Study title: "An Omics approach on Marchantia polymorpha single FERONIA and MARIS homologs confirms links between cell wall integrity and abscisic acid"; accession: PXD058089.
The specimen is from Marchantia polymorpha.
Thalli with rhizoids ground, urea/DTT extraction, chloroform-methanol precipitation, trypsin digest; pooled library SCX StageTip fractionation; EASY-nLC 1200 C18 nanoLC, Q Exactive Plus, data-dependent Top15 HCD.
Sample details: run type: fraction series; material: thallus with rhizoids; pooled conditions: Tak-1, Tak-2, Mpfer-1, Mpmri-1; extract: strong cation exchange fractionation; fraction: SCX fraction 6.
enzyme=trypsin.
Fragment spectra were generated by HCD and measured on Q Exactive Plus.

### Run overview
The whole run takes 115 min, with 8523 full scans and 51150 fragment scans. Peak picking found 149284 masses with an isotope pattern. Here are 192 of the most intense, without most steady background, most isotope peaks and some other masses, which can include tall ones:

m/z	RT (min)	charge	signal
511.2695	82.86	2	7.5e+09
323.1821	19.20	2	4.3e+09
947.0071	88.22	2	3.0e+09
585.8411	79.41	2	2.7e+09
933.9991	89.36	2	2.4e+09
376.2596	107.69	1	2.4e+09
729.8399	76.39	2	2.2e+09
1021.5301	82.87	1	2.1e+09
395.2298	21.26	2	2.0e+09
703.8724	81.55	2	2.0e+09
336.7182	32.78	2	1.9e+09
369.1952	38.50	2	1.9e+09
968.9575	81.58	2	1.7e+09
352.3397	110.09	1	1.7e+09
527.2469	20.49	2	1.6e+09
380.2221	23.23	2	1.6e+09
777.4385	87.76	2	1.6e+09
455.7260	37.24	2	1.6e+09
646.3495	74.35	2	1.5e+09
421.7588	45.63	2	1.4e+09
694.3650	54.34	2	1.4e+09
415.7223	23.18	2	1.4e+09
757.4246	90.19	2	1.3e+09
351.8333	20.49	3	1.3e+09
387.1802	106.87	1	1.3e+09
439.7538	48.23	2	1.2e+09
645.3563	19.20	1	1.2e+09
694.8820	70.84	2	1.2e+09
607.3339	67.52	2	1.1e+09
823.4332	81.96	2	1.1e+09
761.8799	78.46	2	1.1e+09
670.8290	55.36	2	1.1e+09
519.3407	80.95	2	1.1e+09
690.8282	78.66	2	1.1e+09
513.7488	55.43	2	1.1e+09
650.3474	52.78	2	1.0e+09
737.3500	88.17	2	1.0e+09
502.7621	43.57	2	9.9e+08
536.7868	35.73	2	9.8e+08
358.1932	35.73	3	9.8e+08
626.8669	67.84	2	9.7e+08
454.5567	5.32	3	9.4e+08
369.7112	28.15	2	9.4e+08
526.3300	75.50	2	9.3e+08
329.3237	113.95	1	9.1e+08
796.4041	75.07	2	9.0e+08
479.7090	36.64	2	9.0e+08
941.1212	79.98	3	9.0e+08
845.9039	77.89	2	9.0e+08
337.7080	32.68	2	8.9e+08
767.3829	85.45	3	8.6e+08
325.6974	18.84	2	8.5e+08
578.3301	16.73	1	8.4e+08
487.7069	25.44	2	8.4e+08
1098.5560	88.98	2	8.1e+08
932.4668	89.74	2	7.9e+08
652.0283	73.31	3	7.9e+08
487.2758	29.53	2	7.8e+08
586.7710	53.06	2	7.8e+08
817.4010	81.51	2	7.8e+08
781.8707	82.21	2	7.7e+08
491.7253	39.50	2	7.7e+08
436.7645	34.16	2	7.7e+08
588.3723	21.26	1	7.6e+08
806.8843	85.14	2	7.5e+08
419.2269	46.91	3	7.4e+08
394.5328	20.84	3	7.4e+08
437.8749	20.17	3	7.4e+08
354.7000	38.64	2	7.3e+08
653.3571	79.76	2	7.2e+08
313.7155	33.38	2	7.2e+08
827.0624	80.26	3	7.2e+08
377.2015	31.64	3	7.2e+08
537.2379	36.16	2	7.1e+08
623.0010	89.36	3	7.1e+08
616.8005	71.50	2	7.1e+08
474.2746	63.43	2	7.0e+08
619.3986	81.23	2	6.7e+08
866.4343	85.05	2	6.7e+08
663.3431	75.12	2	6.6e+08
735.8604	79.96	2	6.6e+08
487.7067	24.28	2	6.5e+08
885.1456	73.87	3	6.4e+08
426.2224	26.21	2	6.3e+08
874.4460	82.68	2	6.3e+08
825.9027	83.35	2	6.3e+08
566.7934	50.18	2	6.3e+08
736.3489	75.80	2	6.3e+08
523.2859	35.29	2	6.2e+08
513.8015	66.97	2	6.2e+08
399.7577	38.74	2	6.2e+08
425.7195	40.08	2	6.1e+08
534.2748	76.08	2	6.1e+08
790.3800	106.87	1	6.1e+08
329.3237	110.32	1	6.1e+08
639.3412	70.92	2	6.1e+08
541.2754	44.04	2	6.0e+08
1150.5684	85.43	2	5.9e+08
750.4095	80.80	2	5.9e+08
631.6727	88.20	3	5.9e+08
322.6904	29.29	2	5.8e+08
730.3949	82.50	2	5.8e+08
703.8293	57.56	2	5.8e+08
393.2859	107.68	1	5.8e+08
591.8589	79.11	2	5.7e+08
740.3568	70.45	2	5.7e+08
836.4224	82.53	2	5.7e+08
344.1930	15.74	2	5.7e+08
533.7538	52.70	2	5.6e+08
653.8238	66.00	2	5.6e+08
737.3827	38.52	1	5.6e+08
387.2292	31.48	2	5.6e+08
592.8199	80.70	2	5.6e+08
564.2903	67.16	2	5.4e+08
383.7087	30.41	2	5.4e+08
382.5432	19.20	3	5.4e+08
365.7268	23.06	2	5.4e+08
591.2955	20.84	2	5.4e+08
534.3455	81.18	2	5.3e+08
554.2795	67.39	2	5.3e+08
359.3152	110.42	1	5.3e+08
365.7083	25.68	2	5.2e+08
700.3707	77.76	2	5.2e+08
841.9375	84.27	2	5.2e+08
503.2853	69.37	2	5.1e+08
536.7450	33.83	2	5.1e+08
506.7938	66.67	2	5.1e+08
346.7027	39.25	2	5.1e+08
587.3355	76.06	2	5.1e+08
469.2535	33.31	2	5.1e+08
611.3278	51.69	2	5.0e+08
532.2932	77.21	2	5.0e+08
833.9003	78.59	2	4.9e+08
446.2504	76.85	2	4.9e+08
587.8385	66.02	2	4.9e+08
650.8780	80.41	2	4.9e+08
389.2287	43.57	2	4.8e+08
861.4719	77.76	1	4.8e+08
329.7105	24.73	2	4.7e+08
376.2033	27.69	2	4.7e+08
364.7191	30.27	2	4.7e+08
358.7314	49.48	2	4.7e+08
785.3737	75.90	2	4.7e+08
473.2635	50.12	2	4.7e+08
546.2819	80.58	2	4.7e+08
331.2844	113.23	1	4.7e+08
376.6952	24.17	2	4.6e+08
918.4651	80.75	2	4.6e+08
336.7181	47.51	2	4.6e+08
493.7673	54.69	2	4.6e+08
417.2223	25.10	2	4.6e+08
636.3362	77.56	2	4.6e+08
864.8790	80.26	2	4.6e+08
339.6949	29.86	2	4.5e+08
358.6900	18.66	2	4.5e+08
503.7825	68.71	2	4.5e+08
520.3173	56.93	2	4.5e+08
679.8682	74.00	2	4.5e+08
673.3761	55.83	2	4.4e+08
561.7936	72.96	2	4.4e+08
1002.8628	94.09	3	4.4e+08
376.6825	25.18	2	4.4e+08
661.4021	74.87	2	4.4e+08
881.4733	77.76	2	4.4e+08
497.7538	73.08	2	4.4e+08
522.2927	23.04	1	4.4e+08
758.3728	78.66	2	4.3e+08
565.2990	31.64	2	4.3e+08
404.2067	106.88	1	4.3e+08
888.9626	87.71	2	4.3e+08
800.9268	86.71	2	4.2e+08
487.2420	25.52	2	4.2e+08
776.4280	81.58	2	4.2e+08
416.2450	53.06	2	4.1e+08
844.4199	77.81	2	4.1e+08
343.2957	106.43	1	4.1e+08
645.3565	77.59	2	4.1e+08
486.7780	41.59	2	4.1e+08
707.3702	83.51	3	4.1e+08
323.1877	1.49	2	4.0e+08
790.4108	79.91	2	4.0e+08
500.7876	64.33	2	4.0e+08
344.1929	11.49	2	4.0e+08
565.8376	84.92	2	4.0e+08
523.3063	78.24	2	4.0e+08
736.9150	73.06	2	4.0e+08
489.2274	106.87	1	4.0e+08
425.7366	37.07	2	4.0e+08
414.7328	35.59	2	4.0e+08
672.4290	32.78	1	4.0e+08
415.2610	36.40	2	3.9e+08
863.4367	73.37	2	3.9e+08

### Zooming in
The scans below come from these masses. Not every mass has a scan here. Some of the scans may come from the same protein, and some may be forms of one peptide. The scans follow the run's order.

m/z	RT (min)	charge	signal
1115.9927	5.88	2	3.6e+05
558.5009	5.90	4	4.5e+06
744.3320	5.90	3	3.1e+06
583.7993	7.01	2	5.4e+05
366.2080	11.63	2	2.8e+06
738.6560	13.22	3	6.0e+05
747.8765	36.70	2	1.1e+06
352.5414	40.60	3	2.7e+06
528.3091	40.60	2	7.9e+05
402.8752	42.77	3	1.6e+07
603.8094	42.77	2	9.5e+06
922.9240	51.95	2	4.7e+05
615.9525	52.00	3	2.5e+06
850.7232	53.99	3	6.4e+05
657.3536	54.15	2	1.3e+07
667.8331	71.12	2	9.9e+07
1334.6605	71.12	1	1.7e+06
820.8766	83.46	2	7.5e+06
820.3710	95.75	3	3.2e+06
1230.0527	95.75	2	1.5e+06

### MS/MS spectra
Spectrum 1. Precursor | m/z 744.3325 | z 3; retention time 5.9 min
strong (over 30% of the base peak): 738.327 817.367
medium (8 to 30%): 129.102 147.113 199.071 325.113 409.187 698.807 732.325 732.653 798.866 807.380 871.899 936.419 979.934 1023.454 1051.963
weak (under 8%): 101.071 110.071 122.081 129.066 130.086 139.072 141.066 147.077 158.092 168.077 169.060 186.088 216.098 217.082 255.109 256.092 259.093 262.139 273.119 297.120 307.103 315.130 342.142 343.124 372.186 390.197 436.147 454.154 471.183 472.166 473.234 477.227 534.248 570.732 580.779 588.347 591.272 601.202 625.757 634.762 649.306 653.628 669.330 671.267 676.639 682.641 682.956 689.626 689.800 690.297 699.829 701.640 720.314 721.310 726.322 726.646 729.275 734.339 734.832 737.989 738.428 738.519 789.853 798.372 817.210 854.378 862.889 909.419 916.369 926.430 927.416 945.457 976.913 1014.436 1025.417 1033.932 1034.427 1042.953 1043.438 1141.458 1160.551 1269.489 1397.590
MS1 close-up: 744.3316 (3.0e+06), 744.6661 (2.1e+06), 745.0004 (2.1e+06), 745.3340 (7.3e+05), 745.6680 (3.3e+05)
Peptide matches:
* QGSSEEQSTHSQKPEGGSQDK 0.99
Protein: Tim44-like domain-containing protein (AXG93_4605s1260, A0A176WM79)
Ion assignments:
* 101.071 = a1
* 110.071 = imm. H
* 129.102 = y1-H2O
* 130.086 = y1-NH3
* 147.113 = y1
* 158.092 = a2
* 168.077 = b2-H2O
* 169.060 = b2-NH3
* 186.088 = b2
* 199.071 = internal SE-H2O
* 216.098 = internal QS
* 217.082 = internal SE
* 255.109 = b3-H2O
* 256.092 = b3-NH3
* 259.093 = internal EE
* 262.139 = y2
* 273.119 = b3
* 342.142 = b4-H2O
* 343.124 = b4-NH3
* 372.186 = y3-H2O
* 390.197 = y3
* 409.187 = y8 2+
* 471.183 = b5-H2O
* 472.166 = b5-NH3
* 473.234 = y9 2+
* 477.227 = y4
* 534.248 = y5
* 570.732 = b11-H2O 2+
* 580.779 = y11 2+
* 591.272 = y6
* 634.762 = b12-H2O 2+
* 649.306 = y12 2+
* 653.628 = y18 3+
* 682.641 = y19 3+
* 698.807 = b13-H2O 2+
* 699.829 = y13 2+
* 701.640 = y20 3+
* 720.314 = y7
* 734.339 = y14-H2O 2+
* 734.832 = y14-NH3 2+
* 738.327 = parent-H2O 3+
* 798.372 = y15-H2O 2+
* 798.866 = y15-NH3 2+
* 807.380 = y15 2+
* 817.367 = y8
* 862.889 = y16-H2O 2+
* 871.899 = y16 2+
* 916.369 = b9-H2O
* 927.416 = y17-H2O 2+
* 936.419 = y17 2+
* 945.457 = y9
* 976.913 = b19-NH3 2+
* 979.934 = y18 2+
* 1023.454 = y19 2+
* 1033.932 = b20-H2O 2+
* 1034.427 = b20-NH3 2+
* 1051.963 = y20 2+
* 1160.551 = y11
* 1269.489 = b12-NH3
* 1397.590 = b13-NH3

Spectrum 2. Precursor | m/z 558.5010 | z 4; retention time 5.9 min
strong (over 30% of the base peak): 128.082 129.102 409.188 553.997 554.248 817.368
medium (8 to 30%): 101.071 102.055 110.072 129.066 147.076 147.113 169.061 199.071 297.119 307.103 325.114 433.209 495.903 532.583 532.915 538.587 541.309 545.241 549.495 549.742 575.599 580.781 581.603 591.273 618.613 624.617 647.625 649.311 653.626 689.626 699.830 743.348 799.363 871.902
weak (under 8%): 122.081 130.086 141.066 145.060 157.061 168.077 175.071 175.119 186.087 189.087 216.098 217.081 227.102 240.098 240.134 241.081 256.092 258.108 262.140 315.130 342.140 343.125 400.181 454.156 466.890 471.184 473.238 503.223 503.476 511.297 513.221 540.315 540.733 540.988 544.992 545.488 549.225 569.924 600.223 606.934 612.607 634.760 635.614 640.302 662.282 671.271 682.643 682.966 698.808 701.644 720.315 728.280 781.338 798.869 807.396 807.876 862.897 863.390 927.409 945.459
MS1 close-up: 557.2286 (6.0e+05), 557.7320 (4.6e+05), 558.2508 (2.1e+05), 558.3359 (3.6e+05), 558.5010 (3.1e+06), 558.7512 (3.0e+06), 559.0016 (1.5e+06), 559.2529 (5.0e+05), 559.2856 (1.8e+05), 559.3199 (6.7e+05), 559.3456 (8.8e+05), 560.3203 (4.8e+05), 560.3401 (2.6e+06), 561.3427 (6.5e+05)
The same neutral mass as scan 1, in a different charge state and at about the same time. The peaks in common include that scan's y9 2+, y11 2+, y12 2+, y13 2+, y16 2+, y18 3+, y19 3+ and y20 3+.
Peptide matches:
* QGSSEEQSTHSQKPEGGSQDK 0.99
Protein: Tim44-like domain-containing protein (AXG93_4605s1260, A0A176WM79)
Ion assignments:
* 101.071 = a1
* 102.055 = imm. E
* 110.072 = imm. H
* 129.102 = y1-H2O
* 130.086 = y1-NH3
* 145.060 = internal GS
* 147.076 = internal SS-CO
* 147.113 = y1
* 157.061 = internal SS-H2O
* 168.077 = b2-H2O
* 169.061 = b2-NH3
* 175.071 = internal SS
* 186.087 = b2
* 189.087 = internal ST
* 199.071 = internal SE-H2O
* 216.098 = internal QS
* 217.081 = internal SE
* 227.102 = internal PE
* 240.098 = internal EQ-H2O
* 256.092 = b3-NH3
* 258.108 = internal EQ
* 262.140 = y2
* 342.140 = b4-H2O
* 343.125 = b4-NH3
* 400.181 = y8-H2O 2+
* 409.188 = y8 2+
* 433.209 = y12 3+
* 466.890 = y13 3+
* 471.184 = b5-H2O
* 473.238 = y9 2+
* 495.903 = y14 3+
* 538.587 = y15 3+
* 553.997 = parent-H2O 4+
* 554.248 = parent-NH3 4+
* 580.781 = y11 2+
* 581.603 = y16 3+
* 591.273 = y6
* 600.223 = b6-H2O
* 624.617 = y17 3+
* 634.760 = b12-H2O 2+
* 640.302 = y12-H2O 2+
* 649.311 = y12 2+
* 653.626 = y18 3+
* 682.643 = y19 3+
* 698.808 = b13-H2O 2+
* 699.830 = y13 2+
* 701.644 = y20 3+
* 720.315 = y7
* 728.280 = b7-H2O
* 743.348 = y14 2+
* 798.869 = y15-NH3 2+
* 799.363 = y8-H2O
* 817.368 = y8
* 862.897 = y16-H2O 2+
* 863.390 = y16-NH3 2+
* 871.902 = y16 2+
* 927.409 = y17-H2O 2+
* 945.459 = y9

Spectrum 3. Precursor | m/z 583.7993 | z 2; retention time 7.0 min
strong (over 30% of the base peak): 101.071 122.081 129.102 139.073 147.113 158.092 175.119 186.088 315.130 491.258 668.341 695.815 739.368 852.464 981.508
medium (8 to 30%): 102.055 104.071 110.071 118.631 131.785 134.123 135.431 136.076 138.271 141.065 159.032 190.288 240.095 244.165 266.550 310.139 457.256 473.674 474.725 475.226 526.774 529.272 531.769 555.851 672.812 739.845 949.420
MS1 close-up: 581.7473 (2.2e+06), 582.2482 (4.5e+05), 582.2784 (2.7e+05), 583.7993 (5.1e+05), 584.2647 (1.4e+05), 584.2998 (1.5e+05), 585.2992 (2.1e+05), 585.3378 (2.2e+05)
Peptide matches:
* NAELAGHQQAK 0.99
Protein: Polyglutamine-binding protein 1 (AXG93_1130s1370, A0A176VG57)
Ion assignments:
* 101.071 = imm. Q
* 102.055 = imm. E
* 110.071 = imm. H
* 129.102 = y1-H2O
* 147.113 = y1
* 158.092 = a2
* 186.088 = b2
* 315.130 = b3
* 475.226 = b9 2+
* 491.258 = y9 2+
* 526.774 = y10 2+
* 668.341 = y6
* 852.464 = y8
* 981.508 = y9

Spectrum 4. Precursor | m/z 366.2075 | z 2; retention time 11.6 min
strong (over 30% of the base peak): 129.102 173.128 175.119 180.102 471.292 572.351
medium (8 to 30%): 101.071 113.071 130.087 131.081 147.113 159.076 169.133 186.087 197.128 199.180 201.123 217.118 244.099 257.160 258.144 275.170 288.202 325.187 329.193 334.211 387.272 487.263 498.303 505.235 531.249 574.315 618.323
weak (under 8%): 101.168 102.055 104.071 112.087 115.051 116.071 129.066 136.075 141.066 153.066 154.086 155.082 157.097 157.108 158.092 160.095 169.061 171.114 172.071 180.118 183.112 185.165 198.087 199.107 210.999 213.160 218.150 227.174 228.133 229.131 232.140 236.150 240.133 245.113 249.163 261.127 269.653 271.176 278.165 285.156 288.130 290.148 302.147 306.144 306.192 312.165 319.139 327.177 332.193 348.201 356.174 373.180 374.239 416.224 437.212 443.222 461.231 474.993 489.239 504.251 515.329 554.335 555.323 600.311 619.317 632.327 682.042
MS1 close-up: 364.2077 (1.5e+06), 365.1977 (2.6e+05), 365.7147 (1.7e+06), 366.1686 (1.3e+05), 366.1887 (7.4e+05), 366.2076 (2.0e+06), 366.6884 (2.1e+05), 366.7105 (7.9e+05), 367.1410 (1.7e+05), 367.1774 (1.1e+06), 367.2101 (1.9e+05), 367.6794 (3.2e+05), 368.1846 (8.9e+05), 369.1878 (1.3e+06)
Peptide matches: unassigned

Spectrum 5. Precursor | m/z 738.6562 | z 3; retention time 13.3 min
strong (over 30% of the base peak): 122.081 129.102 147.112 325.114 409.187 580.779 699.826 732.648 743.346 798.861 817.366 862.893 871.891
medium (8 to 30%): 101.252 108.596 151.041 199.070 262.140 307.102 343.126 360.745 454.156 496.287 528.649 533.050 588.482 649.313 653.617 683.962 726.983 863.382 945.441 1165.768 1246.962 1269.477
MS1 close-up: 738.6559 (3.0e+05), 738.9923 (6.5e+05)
Relative to scan 2, the neutral mass is about 17.03 Da lighter. The peaks in common include that scan's y2, y8, y8 2+, y11 2+, y12 2+, y13 2+, y14 2+ and y16 2+.
Peptide matches:
* [-17.0265]-QGSSEEQSTHSQKPEGGSQDK 0.99
Protein: Tim44-like domain-containing protein (AXG93_4605s1260, A0A176WM79)
Ion assignments:
* 129.102 = y1-H2O
* 147.112 = y1
* 262.140 = y2
* 325.114 = b4-H2O
* 343.126 = b4
* 409.187 = y8 2+
* 454.156 = b5-H2O
* 580.779 = y11 2+
* 649.313 = y12 2+
* 699.826 = y13 2+
* 732.648 = parent-H2O 3+
* 743.346 = y14 2+
* 798.861 = y15-NH3 2+
* 817.366 = y8
* 862.893 = y16-H2O 2+
* 863.382 = y16-NH3 2+
* 871.891 = y16 2+
* 1269.477 = b12

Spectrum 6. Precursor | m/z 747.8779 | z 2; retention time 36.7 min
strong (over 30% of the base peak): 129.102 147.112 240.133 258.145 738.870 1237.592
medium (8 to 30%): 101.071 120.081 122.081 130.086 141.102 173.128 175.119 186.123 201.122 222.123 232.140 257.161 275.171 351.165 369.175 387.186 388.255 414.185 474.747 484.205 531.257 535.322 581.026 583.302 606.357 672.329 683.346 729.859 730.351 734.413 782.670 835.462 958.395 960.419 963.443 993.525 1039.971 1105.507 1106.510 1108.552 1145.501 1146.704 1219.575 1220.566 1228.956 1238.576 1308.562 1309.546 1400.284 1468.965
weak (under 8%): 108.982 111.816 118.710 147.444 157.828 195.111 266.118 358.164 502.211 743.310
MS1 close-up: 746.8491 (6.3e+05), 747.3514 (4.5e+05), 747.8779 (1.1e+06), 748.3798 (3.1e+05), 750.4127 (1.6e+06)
Peptide matches:
* EKEDGTTQAFLQK 0.99
Protein: UBR-type domain-containing protein (Mp_5g09100, A0AAF6BGH2)
Ion assignments:
* 101.071 = imm. Q
* 120.081 = imm. F
* 129.102 = y1-H2O
* 130.086 = y1-NH3
* 147.112 = y1
* 240.133 = b2-H2O
* 257.161 = y2-H2O
* 258.145 = b2
* 275.171 = y2
* 369.175 = b3-H2O
* 387.186 = b3
* 388.255 = y3
* 484.205 = b4-H2O
* 502.211 = b4
* 535.322 = y4
* 606.357 = y5
* 683.346 = y12 2+
* 734.413 = y6
* 738.870 = parent-H2O 2+
* 743.310 = b7-H2O
* 835.462 = y7
* 960.419 = b9
* 993.525 = y9
* 1108.552 = y10
* 1219.575 = y11-H2O
* 1220.566 = b11
* 1237.592 = y11

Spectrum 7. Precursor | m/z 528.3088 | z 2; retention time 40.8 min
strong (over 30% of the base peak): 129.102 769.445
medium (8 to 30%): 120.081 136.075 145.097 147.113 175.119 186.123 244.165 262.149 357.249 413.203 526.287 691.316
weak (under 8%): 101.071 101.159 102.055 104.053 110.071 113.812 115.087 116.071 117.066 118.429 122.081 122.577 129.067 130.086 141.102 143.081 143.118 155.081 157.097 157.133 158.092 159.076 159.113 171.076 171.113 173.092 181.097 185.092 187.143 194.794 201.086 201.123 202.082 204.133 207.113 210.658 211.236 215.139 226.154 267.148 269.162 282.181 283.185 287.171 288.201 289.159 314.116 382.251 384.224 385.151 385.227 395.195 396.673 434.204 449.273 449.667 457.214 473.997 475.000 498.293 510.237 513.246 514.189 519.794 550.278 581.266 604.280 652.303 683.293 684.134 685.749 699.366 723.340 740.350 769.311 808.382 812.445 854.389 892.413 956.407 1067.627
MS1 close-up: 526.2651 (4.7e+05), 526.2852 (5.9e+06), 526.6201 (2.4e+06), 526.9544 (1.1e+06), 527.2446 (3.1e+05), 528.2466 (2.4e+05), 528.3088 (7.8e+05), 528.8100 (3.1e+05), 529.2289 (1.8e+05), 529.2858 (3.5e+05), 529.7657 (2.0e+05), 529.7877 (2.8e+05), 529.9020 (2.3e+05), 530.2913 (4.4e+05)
Peptide matches:
* TGKPSLDLPK 0.99
Protein: Photosystem II CP47 reaction center protein (psbB, P06412)
Ion assignments:
* 129.102 = y1-H2O
* 130.086 = y1-NH3
* 147.113 = y1
* 159.076 = b2
* 226.154 = y2-H2O
* 244.165 = y2
* 269.162 = b3-H2O
* 287.171 = b3
* 357.249 = y3
* 384.224 = b4
* 385.227 = y7 2+
* 413.203 = internal PSLD
* 449.273 = y8 2+
* 519.794 = parent-NH3 2+
* 526.287 = internal PSLDL
* 699.366 = b7
* 769.445 = y7
* 812.445 = b8

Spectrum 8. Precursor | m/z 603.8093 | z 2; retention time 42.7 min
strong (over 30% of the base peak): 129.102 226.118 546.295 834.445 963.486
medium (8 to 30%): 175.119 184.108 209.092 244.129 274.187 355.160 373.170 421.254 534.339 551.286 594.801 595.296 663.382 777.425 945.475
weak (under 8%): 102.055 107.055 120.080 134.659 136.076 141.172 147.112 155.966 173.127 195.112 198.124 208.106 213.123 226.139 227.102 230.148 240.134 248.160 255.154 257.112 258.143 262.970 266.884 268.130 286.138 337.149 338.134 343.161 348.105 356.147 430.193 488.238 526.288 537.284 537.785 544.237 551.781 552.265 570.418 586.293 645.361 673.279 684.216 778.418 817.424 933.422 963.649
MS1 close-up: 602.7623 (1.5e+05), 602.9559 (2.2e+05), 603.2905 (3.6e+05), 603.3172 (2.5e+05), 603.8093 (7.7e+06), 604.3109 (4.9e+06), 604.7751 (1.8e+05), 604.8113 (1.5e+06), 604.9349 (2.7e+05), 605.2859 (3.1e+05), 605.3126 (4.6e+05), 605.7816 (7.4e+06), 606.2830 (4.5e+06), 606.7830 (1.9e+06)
Peptide matches:
* DKEGNELFVR 0.99
Protein: Photosystem II CP47 reaction center protein (psbB, P06412)
Ion assignments:
* 102.055 = imm. E
* 120.080 = imm. F
* 175.119 = y1
* 226.118 = b2-H2O
* 227.102 = b2-NH3
* 230.148 = internal KE-CO
* 240.134 = internal KE-H2O
* 244.129 = b2
* 258.143 = internal KE
* 274.187 = y2
* 355.160 = b3-H2O
* 356.147 = b3-NH3
* 373.170 = b3
* 421.254 = y3
* 430.193 = b4
* 534.339 = y4
* 537.284 = y9-H2O 2+
* 537.785 = y9-NH3 2+
* 544.237 = b5
* 546.295 = y9 2+
* 594.801 = parent-H2O 2+
* 595.296 = parent-NH3 2+
* 663.382 = y5
* 673.279 = b6
* 777.425 = y6
* 817.424 = y7-NH3
* 834.445 = y7
* 933.422 = b8
* 945.475 = y8-H2O
* 963.486 = y8

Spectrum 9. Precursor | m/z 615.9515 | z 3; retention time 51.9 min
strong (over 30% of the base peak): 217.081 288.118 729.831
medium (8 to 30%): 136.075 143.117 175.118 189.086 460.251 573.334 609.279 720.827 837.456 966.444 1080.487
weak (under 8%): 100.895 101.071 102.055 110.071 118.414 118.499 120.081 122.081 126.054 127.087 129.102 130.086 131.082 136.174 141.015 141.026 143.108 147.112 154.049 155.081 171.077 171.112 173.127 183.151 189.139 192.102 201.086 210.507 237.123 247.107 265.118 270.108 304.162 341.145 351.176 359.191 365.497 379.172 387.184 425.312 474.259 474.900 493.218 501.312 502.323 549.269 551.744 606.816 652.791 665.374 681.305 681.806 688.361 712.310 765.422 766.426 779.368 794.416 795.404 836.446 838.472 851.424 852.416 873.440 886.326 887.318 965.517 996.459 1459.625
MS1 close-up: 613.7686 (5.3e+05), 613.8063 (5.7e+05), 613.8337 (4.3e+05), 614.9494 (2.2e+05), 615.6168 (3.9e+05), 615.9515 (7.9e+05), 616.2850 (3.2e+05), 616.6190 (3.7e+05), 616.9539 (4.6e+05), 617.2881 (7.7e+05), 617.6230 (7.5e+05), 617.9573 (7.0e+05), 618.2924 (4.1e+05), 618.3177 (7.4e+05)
Peptide matches:
* SEAVPGSHNDYDIGVER selected as M+1 0.99
Protein: Polyglutamine-binding protein 1 (AXG93_1130s1370, A0A176VG57)
Ion assignments:
* 102.055 = imm. E
* 110.071 = imm. H
* 127.087 = internal PG-CO
* 136.075 = imm. Y
* 143.117 = internal AV-CO
* 155.081 = internal PG
* 171.112 = internal AV
* 175.118 = y1
* 189.086 = a2
* 201.086 = internal EA
* 217.081 = b2
* 270.108 = b3-H2O
* 288.118 = b3
* 304.162 = y2
* 359.191 = a4
* 379.172 = internal PGSH
* 387.184 = b4
* 460.251 = y4
* 573.334 = y5
* 609.279 = y10 2+
* 652.791 = y11 2+
* 681.305 = y12 2+
* 681.806 = y12 2+ isotope
* 688.361 = y6
* 720.827 = y13-H2O 2+
* 729.831 = y13 2+
* 779.368 = y14 2+
* 851.424 = y7
* 966.444 = y8
* 1080.487 = y9

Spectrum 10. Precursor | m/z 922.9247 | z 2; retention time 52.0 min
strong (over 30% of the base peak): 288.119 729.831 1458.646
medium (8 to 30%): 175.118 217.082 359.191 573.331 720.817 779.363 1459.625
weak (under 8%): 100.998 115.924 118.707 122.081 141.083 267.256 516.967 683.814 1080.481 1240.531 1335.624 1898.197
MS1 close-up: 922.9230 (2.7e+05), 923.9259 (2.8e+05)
Peptide matches:
* SEAVPGSHNDYDIGVER 0.90
Protein: Polyglutamine-binding protein 1 (AXG93_1130s1370, A0A176VG57)
Ion assignments:
* 175.118 = y1
* 217.082 = b2
* 288.119 = b3
* 573.331 = y5
* 720.817 = y13-H2O 2+
* 729.831 = y13 2+
* 779.363 = y14 2+
* 1080.481 = y9
* 1458.646 = y13

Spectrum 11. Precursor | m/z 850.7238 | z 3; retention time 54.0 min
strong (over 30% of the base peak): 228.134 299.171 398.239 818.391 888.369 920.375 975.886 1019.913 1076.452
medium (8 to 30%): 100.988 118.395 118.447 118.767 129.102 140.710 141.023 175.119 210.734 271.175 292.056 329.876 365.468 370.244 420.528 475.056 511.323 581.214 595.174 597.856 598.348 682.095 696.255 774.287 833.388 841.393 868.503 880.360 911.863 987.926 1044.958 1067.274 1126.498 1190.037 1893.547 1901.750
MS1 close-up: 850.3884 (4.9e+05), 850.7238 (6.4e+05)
Peptide matches:
* AGVAVIAQPGGSM[+15.9949]RDQDAIDC[+57.0215]C[+57.0215]NK selected as M+1 0.65
* AGVAVIAQP[+15.9949]GGSMRDQDAIDC[+57.0215]C[+57.0215]NK selected as M+1 0.25
Protein: MGS-like domain-containing protein (AXG93_961s1090, A0A176VTH2)
Ion assignments, taking the likeliest candidate:
* 129.102 = y1-H2O
* 228.134 = b3
* 271.175 = a4
* 299.171 = b4
* 370.244 = a5
* 398.239 = b5
* 511.323 = b6
* 581.214 = y4
* 696.255 = y5
* 880.360 = y7
* 888.369 = y16-CH4SO 2+
* 911.863 = y16-NH3 2+
* 920.375 = y16 2+
* 975.886 = y17-NH3 2+
* 987.926 = y18-CH4SO 2+
* 1019.913 = y18 2+
* 1076.452 = y19 2+

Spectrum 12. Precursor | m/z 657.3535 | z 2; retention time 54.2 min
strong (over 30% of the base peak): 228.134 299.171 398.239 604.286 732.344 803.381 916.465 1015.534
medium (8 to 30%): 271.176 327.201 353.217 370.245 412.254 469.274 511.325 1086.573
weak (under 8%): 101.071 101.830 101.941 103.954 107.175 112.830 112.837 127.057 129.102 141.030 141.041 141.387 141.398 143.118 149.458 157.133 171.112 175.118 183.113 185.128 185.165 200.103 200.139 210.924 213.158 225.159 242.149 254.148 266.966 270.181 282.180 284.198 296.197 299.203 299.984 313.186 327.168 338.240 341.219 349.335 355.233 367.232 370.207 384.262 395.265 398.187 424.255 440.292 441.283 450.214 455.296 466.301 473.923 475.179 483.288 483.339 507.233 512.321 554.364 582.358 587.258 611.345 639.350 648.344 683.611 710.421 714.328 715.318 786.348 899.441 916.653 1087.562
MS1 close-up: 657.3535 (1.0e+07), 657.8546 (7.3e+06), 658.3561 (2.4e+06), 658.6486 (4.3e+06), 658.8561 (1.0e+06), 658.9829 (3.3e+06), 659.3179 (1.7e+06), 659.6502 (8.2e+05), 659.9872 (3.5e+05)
Peptide matches:
* AGVAVIAQPGGSMR 0.99
Protein: MGS-like domain-containing protein (AXG93_961s1090, A0A176VTH2)
Ion assignments:
* 101.071 = a2
* 143.118 = internal VA-CO
* 157.133 = internal IA-CO
* 171.112 = internal VA
* 175.118 = y1
* 185.128 = internal IA
* 185.165 = internal VI-CO
* 200.103 = internal AQ
* 200.139 = a3
* 213.158 = internal VI
* 228.134 = b3
* 270.181 = internal VAV
* 271.176 = a4
* 284.198 = internal AVI
* 299.171 = b4
* 313.186 = internal IAQ
* 327.201 = internal GVAV
* 355.233 = internal AVIA
* 370.245 = a5
* 398.239 = b5
* 412.254 = internal VIAQ
* 450.214 = y4
* 507.233 = y5
* 511.325 = b6
* 554.364 = a7
* 582.358 = b7
* 587.258 = y6-NH3
* 604.286 = y6
* 648.344 = parent-H2O 2+
* 710.421 = b8
* 714.328 = y7-H2O
* 715.318 = y7-NH3
* 732.344 = y7
* 786.348 = y8-NH3
* 803.381 = y8
* 899.441 = y9-NH3
* 916.465 = y9
* 1015.534 = y10
* 1086.573 = y11

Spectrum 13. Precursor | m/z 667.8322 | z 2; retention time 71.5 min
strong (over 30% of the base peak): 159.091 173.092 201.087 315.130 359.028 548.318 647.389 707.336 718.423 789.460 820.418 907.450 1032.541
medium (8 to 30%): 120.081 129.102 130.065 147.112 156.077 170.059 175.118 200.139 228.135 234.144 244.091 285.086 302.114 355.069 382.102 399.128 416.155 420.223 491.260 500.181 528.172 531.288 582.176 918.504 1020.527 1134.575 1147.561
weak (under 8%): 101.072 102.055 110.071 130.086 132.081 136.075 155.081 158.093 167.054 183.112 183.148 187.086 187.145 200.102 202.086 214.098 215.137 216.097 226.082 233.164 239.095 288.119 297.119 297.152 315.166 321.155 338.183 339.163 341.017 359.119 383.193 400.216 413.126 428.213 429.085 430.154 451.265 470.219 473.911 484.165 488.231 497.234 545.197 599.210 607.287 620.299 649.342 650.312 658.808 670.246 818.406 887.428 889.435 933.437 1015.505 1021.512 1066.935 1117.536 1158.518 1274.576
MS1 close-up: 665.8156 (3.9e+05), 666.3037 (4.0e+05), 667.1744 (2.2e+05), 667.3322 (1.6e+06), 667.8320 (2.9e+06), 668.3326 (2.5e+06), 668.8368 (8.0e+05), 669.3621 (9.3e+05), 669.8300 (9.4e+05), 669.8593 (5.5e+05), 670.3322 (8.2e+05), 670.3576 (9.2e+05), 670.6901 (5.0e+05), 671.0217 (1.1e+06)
Peptide matches:
* AENLSLSEAWSK 0.99
Protein: Photosystem II CP47 reaction center protein (psbB, P06412)
Ion assignments:
* 102.055 = imm. E
* 129.102 = y1-H2O
* 130.086 = y1-NH3
* 147.112 = y1
* 159.091 = imm. W
* 173.092 = a2
* 201.087 = b2
* 234.144 = y2
* 288.119 = internal SEA
* 297.119 = b3-H2O
* 315.130 = b3
* 315.166 = internal NLS
* 400.216 = a4
* 420.223 = y3
* 428.213 = b4
* 491.260 = y4
* 497.234 = b5-H2O
* 620.299 = y5
* 707.336 = y6
* 820.418 = y7
* 889.435 = y8-H2O
* 907.450 = y8
* 1020.527 = y9
* 1134.575 = y10
Likely interfering peptide: WDNEAAVPLYR [z=2] - y1 175.118, b2 302.114, y2 338.183, b3 416.155, y3 451.265, b4 545.197, y4 548.318, y5 647.389, y6 718.423, y7 789.460, y8 918.504, y9 1032.541

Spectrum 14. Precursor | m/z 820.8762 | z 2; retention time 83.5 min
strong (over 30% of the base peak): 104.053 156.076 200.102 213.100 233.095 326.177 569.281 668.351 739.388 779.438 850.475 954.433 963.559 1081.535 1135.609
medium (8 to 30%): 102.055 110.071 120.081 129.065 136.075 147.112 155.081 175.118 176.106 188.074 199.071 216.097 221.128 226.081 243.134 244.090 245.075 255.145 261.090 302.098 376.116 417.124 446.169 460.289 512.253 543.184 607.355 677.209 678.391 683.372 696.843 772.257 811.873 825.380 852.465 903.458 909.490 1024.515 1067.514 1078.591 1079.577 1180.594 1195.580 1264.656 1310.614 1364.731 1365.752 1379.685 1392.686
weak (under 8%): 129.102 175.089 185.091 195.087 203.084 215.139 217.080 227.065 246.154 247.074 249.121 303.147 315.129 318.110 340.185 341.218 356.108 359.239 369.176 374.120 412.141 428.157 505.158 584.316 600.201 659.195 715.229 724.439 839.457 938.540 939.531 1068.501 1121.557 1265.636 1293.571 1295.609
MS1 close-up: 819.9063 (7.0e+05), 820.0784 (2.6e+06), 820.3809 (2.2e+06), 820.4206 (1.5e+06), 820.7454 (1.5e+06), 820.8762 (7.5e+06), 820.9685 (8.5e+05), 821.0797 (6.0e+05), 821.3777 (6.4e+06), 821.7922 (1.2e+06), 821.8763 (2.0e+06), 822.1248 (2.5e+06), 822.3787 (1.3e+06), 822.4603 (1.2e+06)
Peptide matches:
* AGAMDNGDGIAVGWLGH 0.99
Protein: Photosystem II CP47 reaction center protein (psbB, P06412)
Ion assignments:
* 104.053 = imm. M
* 110.071 = imm. H
* 129.065 = b2
* 156.076 = y1
* 195.087 = y2-H2O
* 200.102 = b3
* 213.100 = y2
* 318.110 = internal AMD
* 326.177 = y3
* 341.218 = internal GIAV
* 428.157 = b5-H2O
* 446.169 = b5
* 512.253 = y4
* 543.184 = b6-NH3
* 569.281 = y5
* 600.201 = b7-NH3
* 668.351 = y6
* 715.229 = b8-NH3
* 739.388 = y7
* 772.257 = b9-NH3
* 811.873 = parent-H2O 2+
* 852.465 = y8
* 909.490 = y9
* 1024.515 = y10
* 1081.535 = y11
* 1195.580 = y12
* 1293.571 = y13-NH3
* 1310.614 = y13

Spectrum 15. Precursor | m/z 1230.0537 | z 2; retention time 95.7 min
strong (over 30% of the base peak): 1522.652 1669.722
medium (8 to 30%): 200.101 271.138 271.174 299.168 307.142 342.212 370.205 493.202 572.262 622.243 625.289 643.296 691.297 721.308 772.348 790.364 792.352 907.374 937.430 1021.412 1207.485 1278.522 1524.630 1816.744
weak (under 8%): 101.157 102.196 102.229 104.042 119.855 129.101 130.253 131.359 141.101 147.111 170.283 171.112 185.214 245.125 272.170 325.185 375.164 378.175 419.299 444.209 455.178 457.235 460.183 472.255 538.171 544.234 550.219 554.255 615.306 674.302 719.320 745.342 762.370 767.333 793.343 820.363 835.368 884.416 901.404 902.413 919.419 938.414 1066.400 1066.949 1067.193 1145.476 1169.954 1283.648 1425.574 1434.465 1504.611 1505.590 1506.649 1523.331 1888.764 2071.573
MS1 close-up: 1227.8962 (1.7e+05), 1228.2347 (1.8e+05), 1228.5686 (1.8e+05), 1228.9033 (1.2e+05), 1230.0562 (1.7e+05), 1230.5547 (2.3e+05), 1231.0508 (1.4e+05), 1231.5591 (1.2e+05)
Peptide matches:
* GAAVASDAFFPFAWNDAVEDAC[+57.0215]K 0.99
Protein: MGS-like domain-containing protein (AXG93_961s1090, A0A176VTH2)
Ion assignments:
* 129.101 = y1-H2O
* 147.111 = y1
* 171.112 = internal AV
* 200.101 = b3
* 245.125 = internal FP
* 271.174 = a4
* 299.168 = b4
* 307.142 = y2
* 342.212 = a5
* 370.205 = b5
* 378.175 = y3
* 457.235 = b6
* 493.202 = y4
* 554.255 = b7-H2O
* 572.262 = b7
* 615.306 = a8
* 622.243 = y5
* 625.289 = b8-H2O
* 643.296 = b8
* 721.308 = y6
* 762.370 = a9
* 772.348 = b9-H2O
* 790.364 = b9
* 792.352 = y7
* 835.368 = y14 2+
* 907.374 = y8
* 919.419 = b10-H2O
* 937.430 = b10
* 1021.412 = y9
* 1207.485 = y10
* 1278.522 = y11
* 1522.652 = y13
* 1669.722 = y14

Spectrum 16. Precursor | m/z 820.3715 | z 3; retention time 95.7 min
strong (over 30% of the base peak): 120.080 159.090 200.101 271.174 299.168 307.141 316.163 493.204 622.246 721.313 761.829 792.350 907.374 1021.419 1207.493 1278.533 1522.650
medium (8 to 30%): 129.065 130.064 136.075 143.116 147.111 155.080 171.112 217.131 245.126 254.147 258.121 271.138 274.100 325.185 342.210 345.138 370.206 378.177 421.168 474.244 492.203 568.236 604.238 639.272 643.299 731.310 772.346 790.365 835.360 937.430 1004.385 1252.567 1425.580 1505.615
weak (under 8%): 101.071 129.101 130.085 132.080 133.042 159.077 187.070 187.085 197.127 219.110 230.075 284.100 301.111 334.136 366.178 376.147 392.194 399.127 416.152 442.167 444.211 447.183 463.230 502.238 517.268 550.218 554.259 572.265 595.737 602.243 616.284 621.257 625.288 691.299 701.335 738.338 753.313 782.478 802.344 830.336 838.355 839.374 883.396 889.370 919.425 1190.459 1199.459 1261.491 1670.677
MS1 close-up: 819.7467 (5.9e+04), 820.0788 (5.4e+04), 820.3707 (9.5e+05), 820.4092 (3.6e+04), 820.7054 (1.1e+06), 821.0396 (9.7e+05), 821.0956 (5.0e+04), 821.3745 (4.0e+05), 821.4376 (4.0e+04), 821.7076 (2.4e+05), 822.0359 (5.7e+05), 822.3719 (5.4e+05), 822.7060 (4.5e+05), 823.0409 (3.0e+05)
Same neutral mass as scan 15, in a different charge state and at about the same time. Shared peaks include that scan's y6, y7, y8, y9, y10, y11, y13 and y14 2+.
Peptide matches:
* GAAVASDAFFPFAWNDAVEDAC[+57.0215]K 0.99
Protein: MGS-like domain-containing protein (AXG93_961s1090, A0A176VTH2)
Ion assignments:
* 101.071 = a2
* 120.080 = imm. F
* 129.065 = b2
* 129.101 = y1-H2O
* 130.085 = y1-NH3
* 133.042 = imm. C(cam)
* 143.116 = internal AV-CO
* 147.111 = y1
* 159.077 = internal AS
* 159.090 = imm. W
* 171.112 = internal AV
* 187.070 = internal DA
* 200.101 = b3
* 217.131 = internal FP-CO
* 219.110 = internal AF
* 230.075 = internal ND
* 245.126 = internal FP
* 258.121 = internal AW
* 271.174 = a4
* 274.100 = internal ASD
* 299.168 = b4
* 301.111 = internal NDA
* 307.141 = y2
* 316.163 = internal PFA
* 334.136 = internal DAF
* 342.210 = a5
* 345.138 = internal ASDA
* 366.178 = internal AFF
* 370.206 = b5
* 378.177 = y3
* 392.194 = internal FFP
* 416.152 = internal WND
* 421.168 = internal SDAF
* 463.230 = internal AFFP
* 493.204 = y4
* 502.238 = internal PFAW
* 572.265 = b7
* 595.737 = y10-NH3 2+
* 604.238 = y5-H2O
* 616.284 = internal PFAWN
* 622.246 = y5
* 625.288 = b8-H2O
* 643.299 = b8
* 721.313 = y6
* 731.310 = internal PFAWND
* 753.313 = y13-NH3 2+
* 761.829 = y13 2+
* 790.365 = b9
* 792.350 = y7
* 835.360 = y14 2+
* 889.370 = y8-H2O
* 907.374 = y8
* 919.425 = b10-H2O
* 937.430 = b10
* 1004.385 = y9-NH3
* 1021.419 = y9
* 1190.459 = y10-NH3
* 1207.493 = y10
* 1278.533 = y11
* 1505.615 = y13-NH3
* 1522.650 = y13

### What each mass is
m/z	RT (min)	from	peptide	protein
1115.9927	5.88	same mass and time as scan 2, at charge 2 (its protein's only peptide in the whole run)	QGSSEEQSTHSQKPEGGSQDK	Tim44-like domain-containing protein (A0A176WM79) (rests on one peptide)
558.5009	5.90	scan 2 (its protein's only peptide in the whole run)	QGSSEEQSTHSQKPEGGSQDK	Tim44-like domain-containing protein (A0A176WM79) (rests on one peptide)
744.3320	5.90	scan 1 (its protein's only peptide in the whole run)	QGSSEEQSTHSQKPEGGSQDK	Tim44-like domain-containing protein (A0A176WM79) (rests on one peptide)
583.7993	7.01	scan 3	NAELAGHQQAK	Polyglutamine-binding protein 1 (A0A176VG57)
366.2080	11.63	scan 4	unknown	-
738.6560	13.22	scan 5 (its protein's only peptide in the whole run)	[-17.0265]-QGSSEEQSTHSQKPEGGSQDK	Tim44-like domain-containing protein (A0A176WM79) (rests on one peptide)
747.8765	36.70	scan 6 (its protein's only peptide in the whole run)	EKEDGTTQAFLQK	UBR-type domain-containing protein (A0AAF6BGH2) (rests on one peptide)
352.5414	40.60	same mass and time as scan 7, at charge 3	TGKPSLDLPK	psbB
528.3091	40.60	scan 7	TGKPSLDLPK	psbB
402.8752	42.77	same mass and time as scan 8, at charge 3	DKEGNELFVR	psbB
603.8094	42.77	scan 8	DKEGNELFVR	psbB
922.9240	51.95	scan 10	SEAVPGSHNDYDIGVER	Polyglutamine-binding protein 1 (A0A176VG57)
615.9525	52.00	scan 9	SEAVPGSHNDYDIGVER selected as M+1	Polyglutamine-binding protein 1 (A0A176VG57)
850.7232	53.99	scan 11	AGVAVIAQPGGSM[+15.9949]RDQDAIDC[+57.0215]C[+57.0215]NK selected as M+1 (site uncertain)	MGS-like domain-containing protein (A0A176VTH2)
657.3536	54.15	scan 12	AGVAVIAQPGGSMR	MGS-like domain-containing protein (A0A176VTH2)
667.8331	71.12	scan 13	AENLSLSEAWSK	psbB
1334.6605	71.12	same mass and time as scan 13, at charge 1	AENLSLSEAWSK	psbB
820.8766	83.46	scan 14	AGAMDNGDGIAVGWLGH	psbB
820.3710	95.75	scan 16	GAAVASDAFFPFAWNDAVEDAC[+57.0215]K	MGS-like domain-containing protein (A0A176VTH2)
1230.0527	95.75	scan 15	GAAVASDAFFPFAWNDAVEDAC[+57.0215]K	MGS-like domain-containing protein (A0A176VTH2)

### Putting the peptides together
- Scans 3, 9 and 10: 2 peptides of Polyglutamine-binding protein 1 (AXG93_1130s1370, A0A176VG57). These scans cover residues 795-811 and 1129-1139 of its 1161 residues.
- Scans 7, 8, 13 and 14: 4 peptides of Photosystem II CP47 reaction center protein (psbB, P06412). These scans cover residues 128-137, 293-304, 327-343 and 348-357 of its 508 residues.
- Scans 11, 12, 15 and 16: 3 peptides of MGS-like domain-containing protein (AXG93_961s1090, A0A176VTH2). These scans cover residues 562-608 of its 670 residues.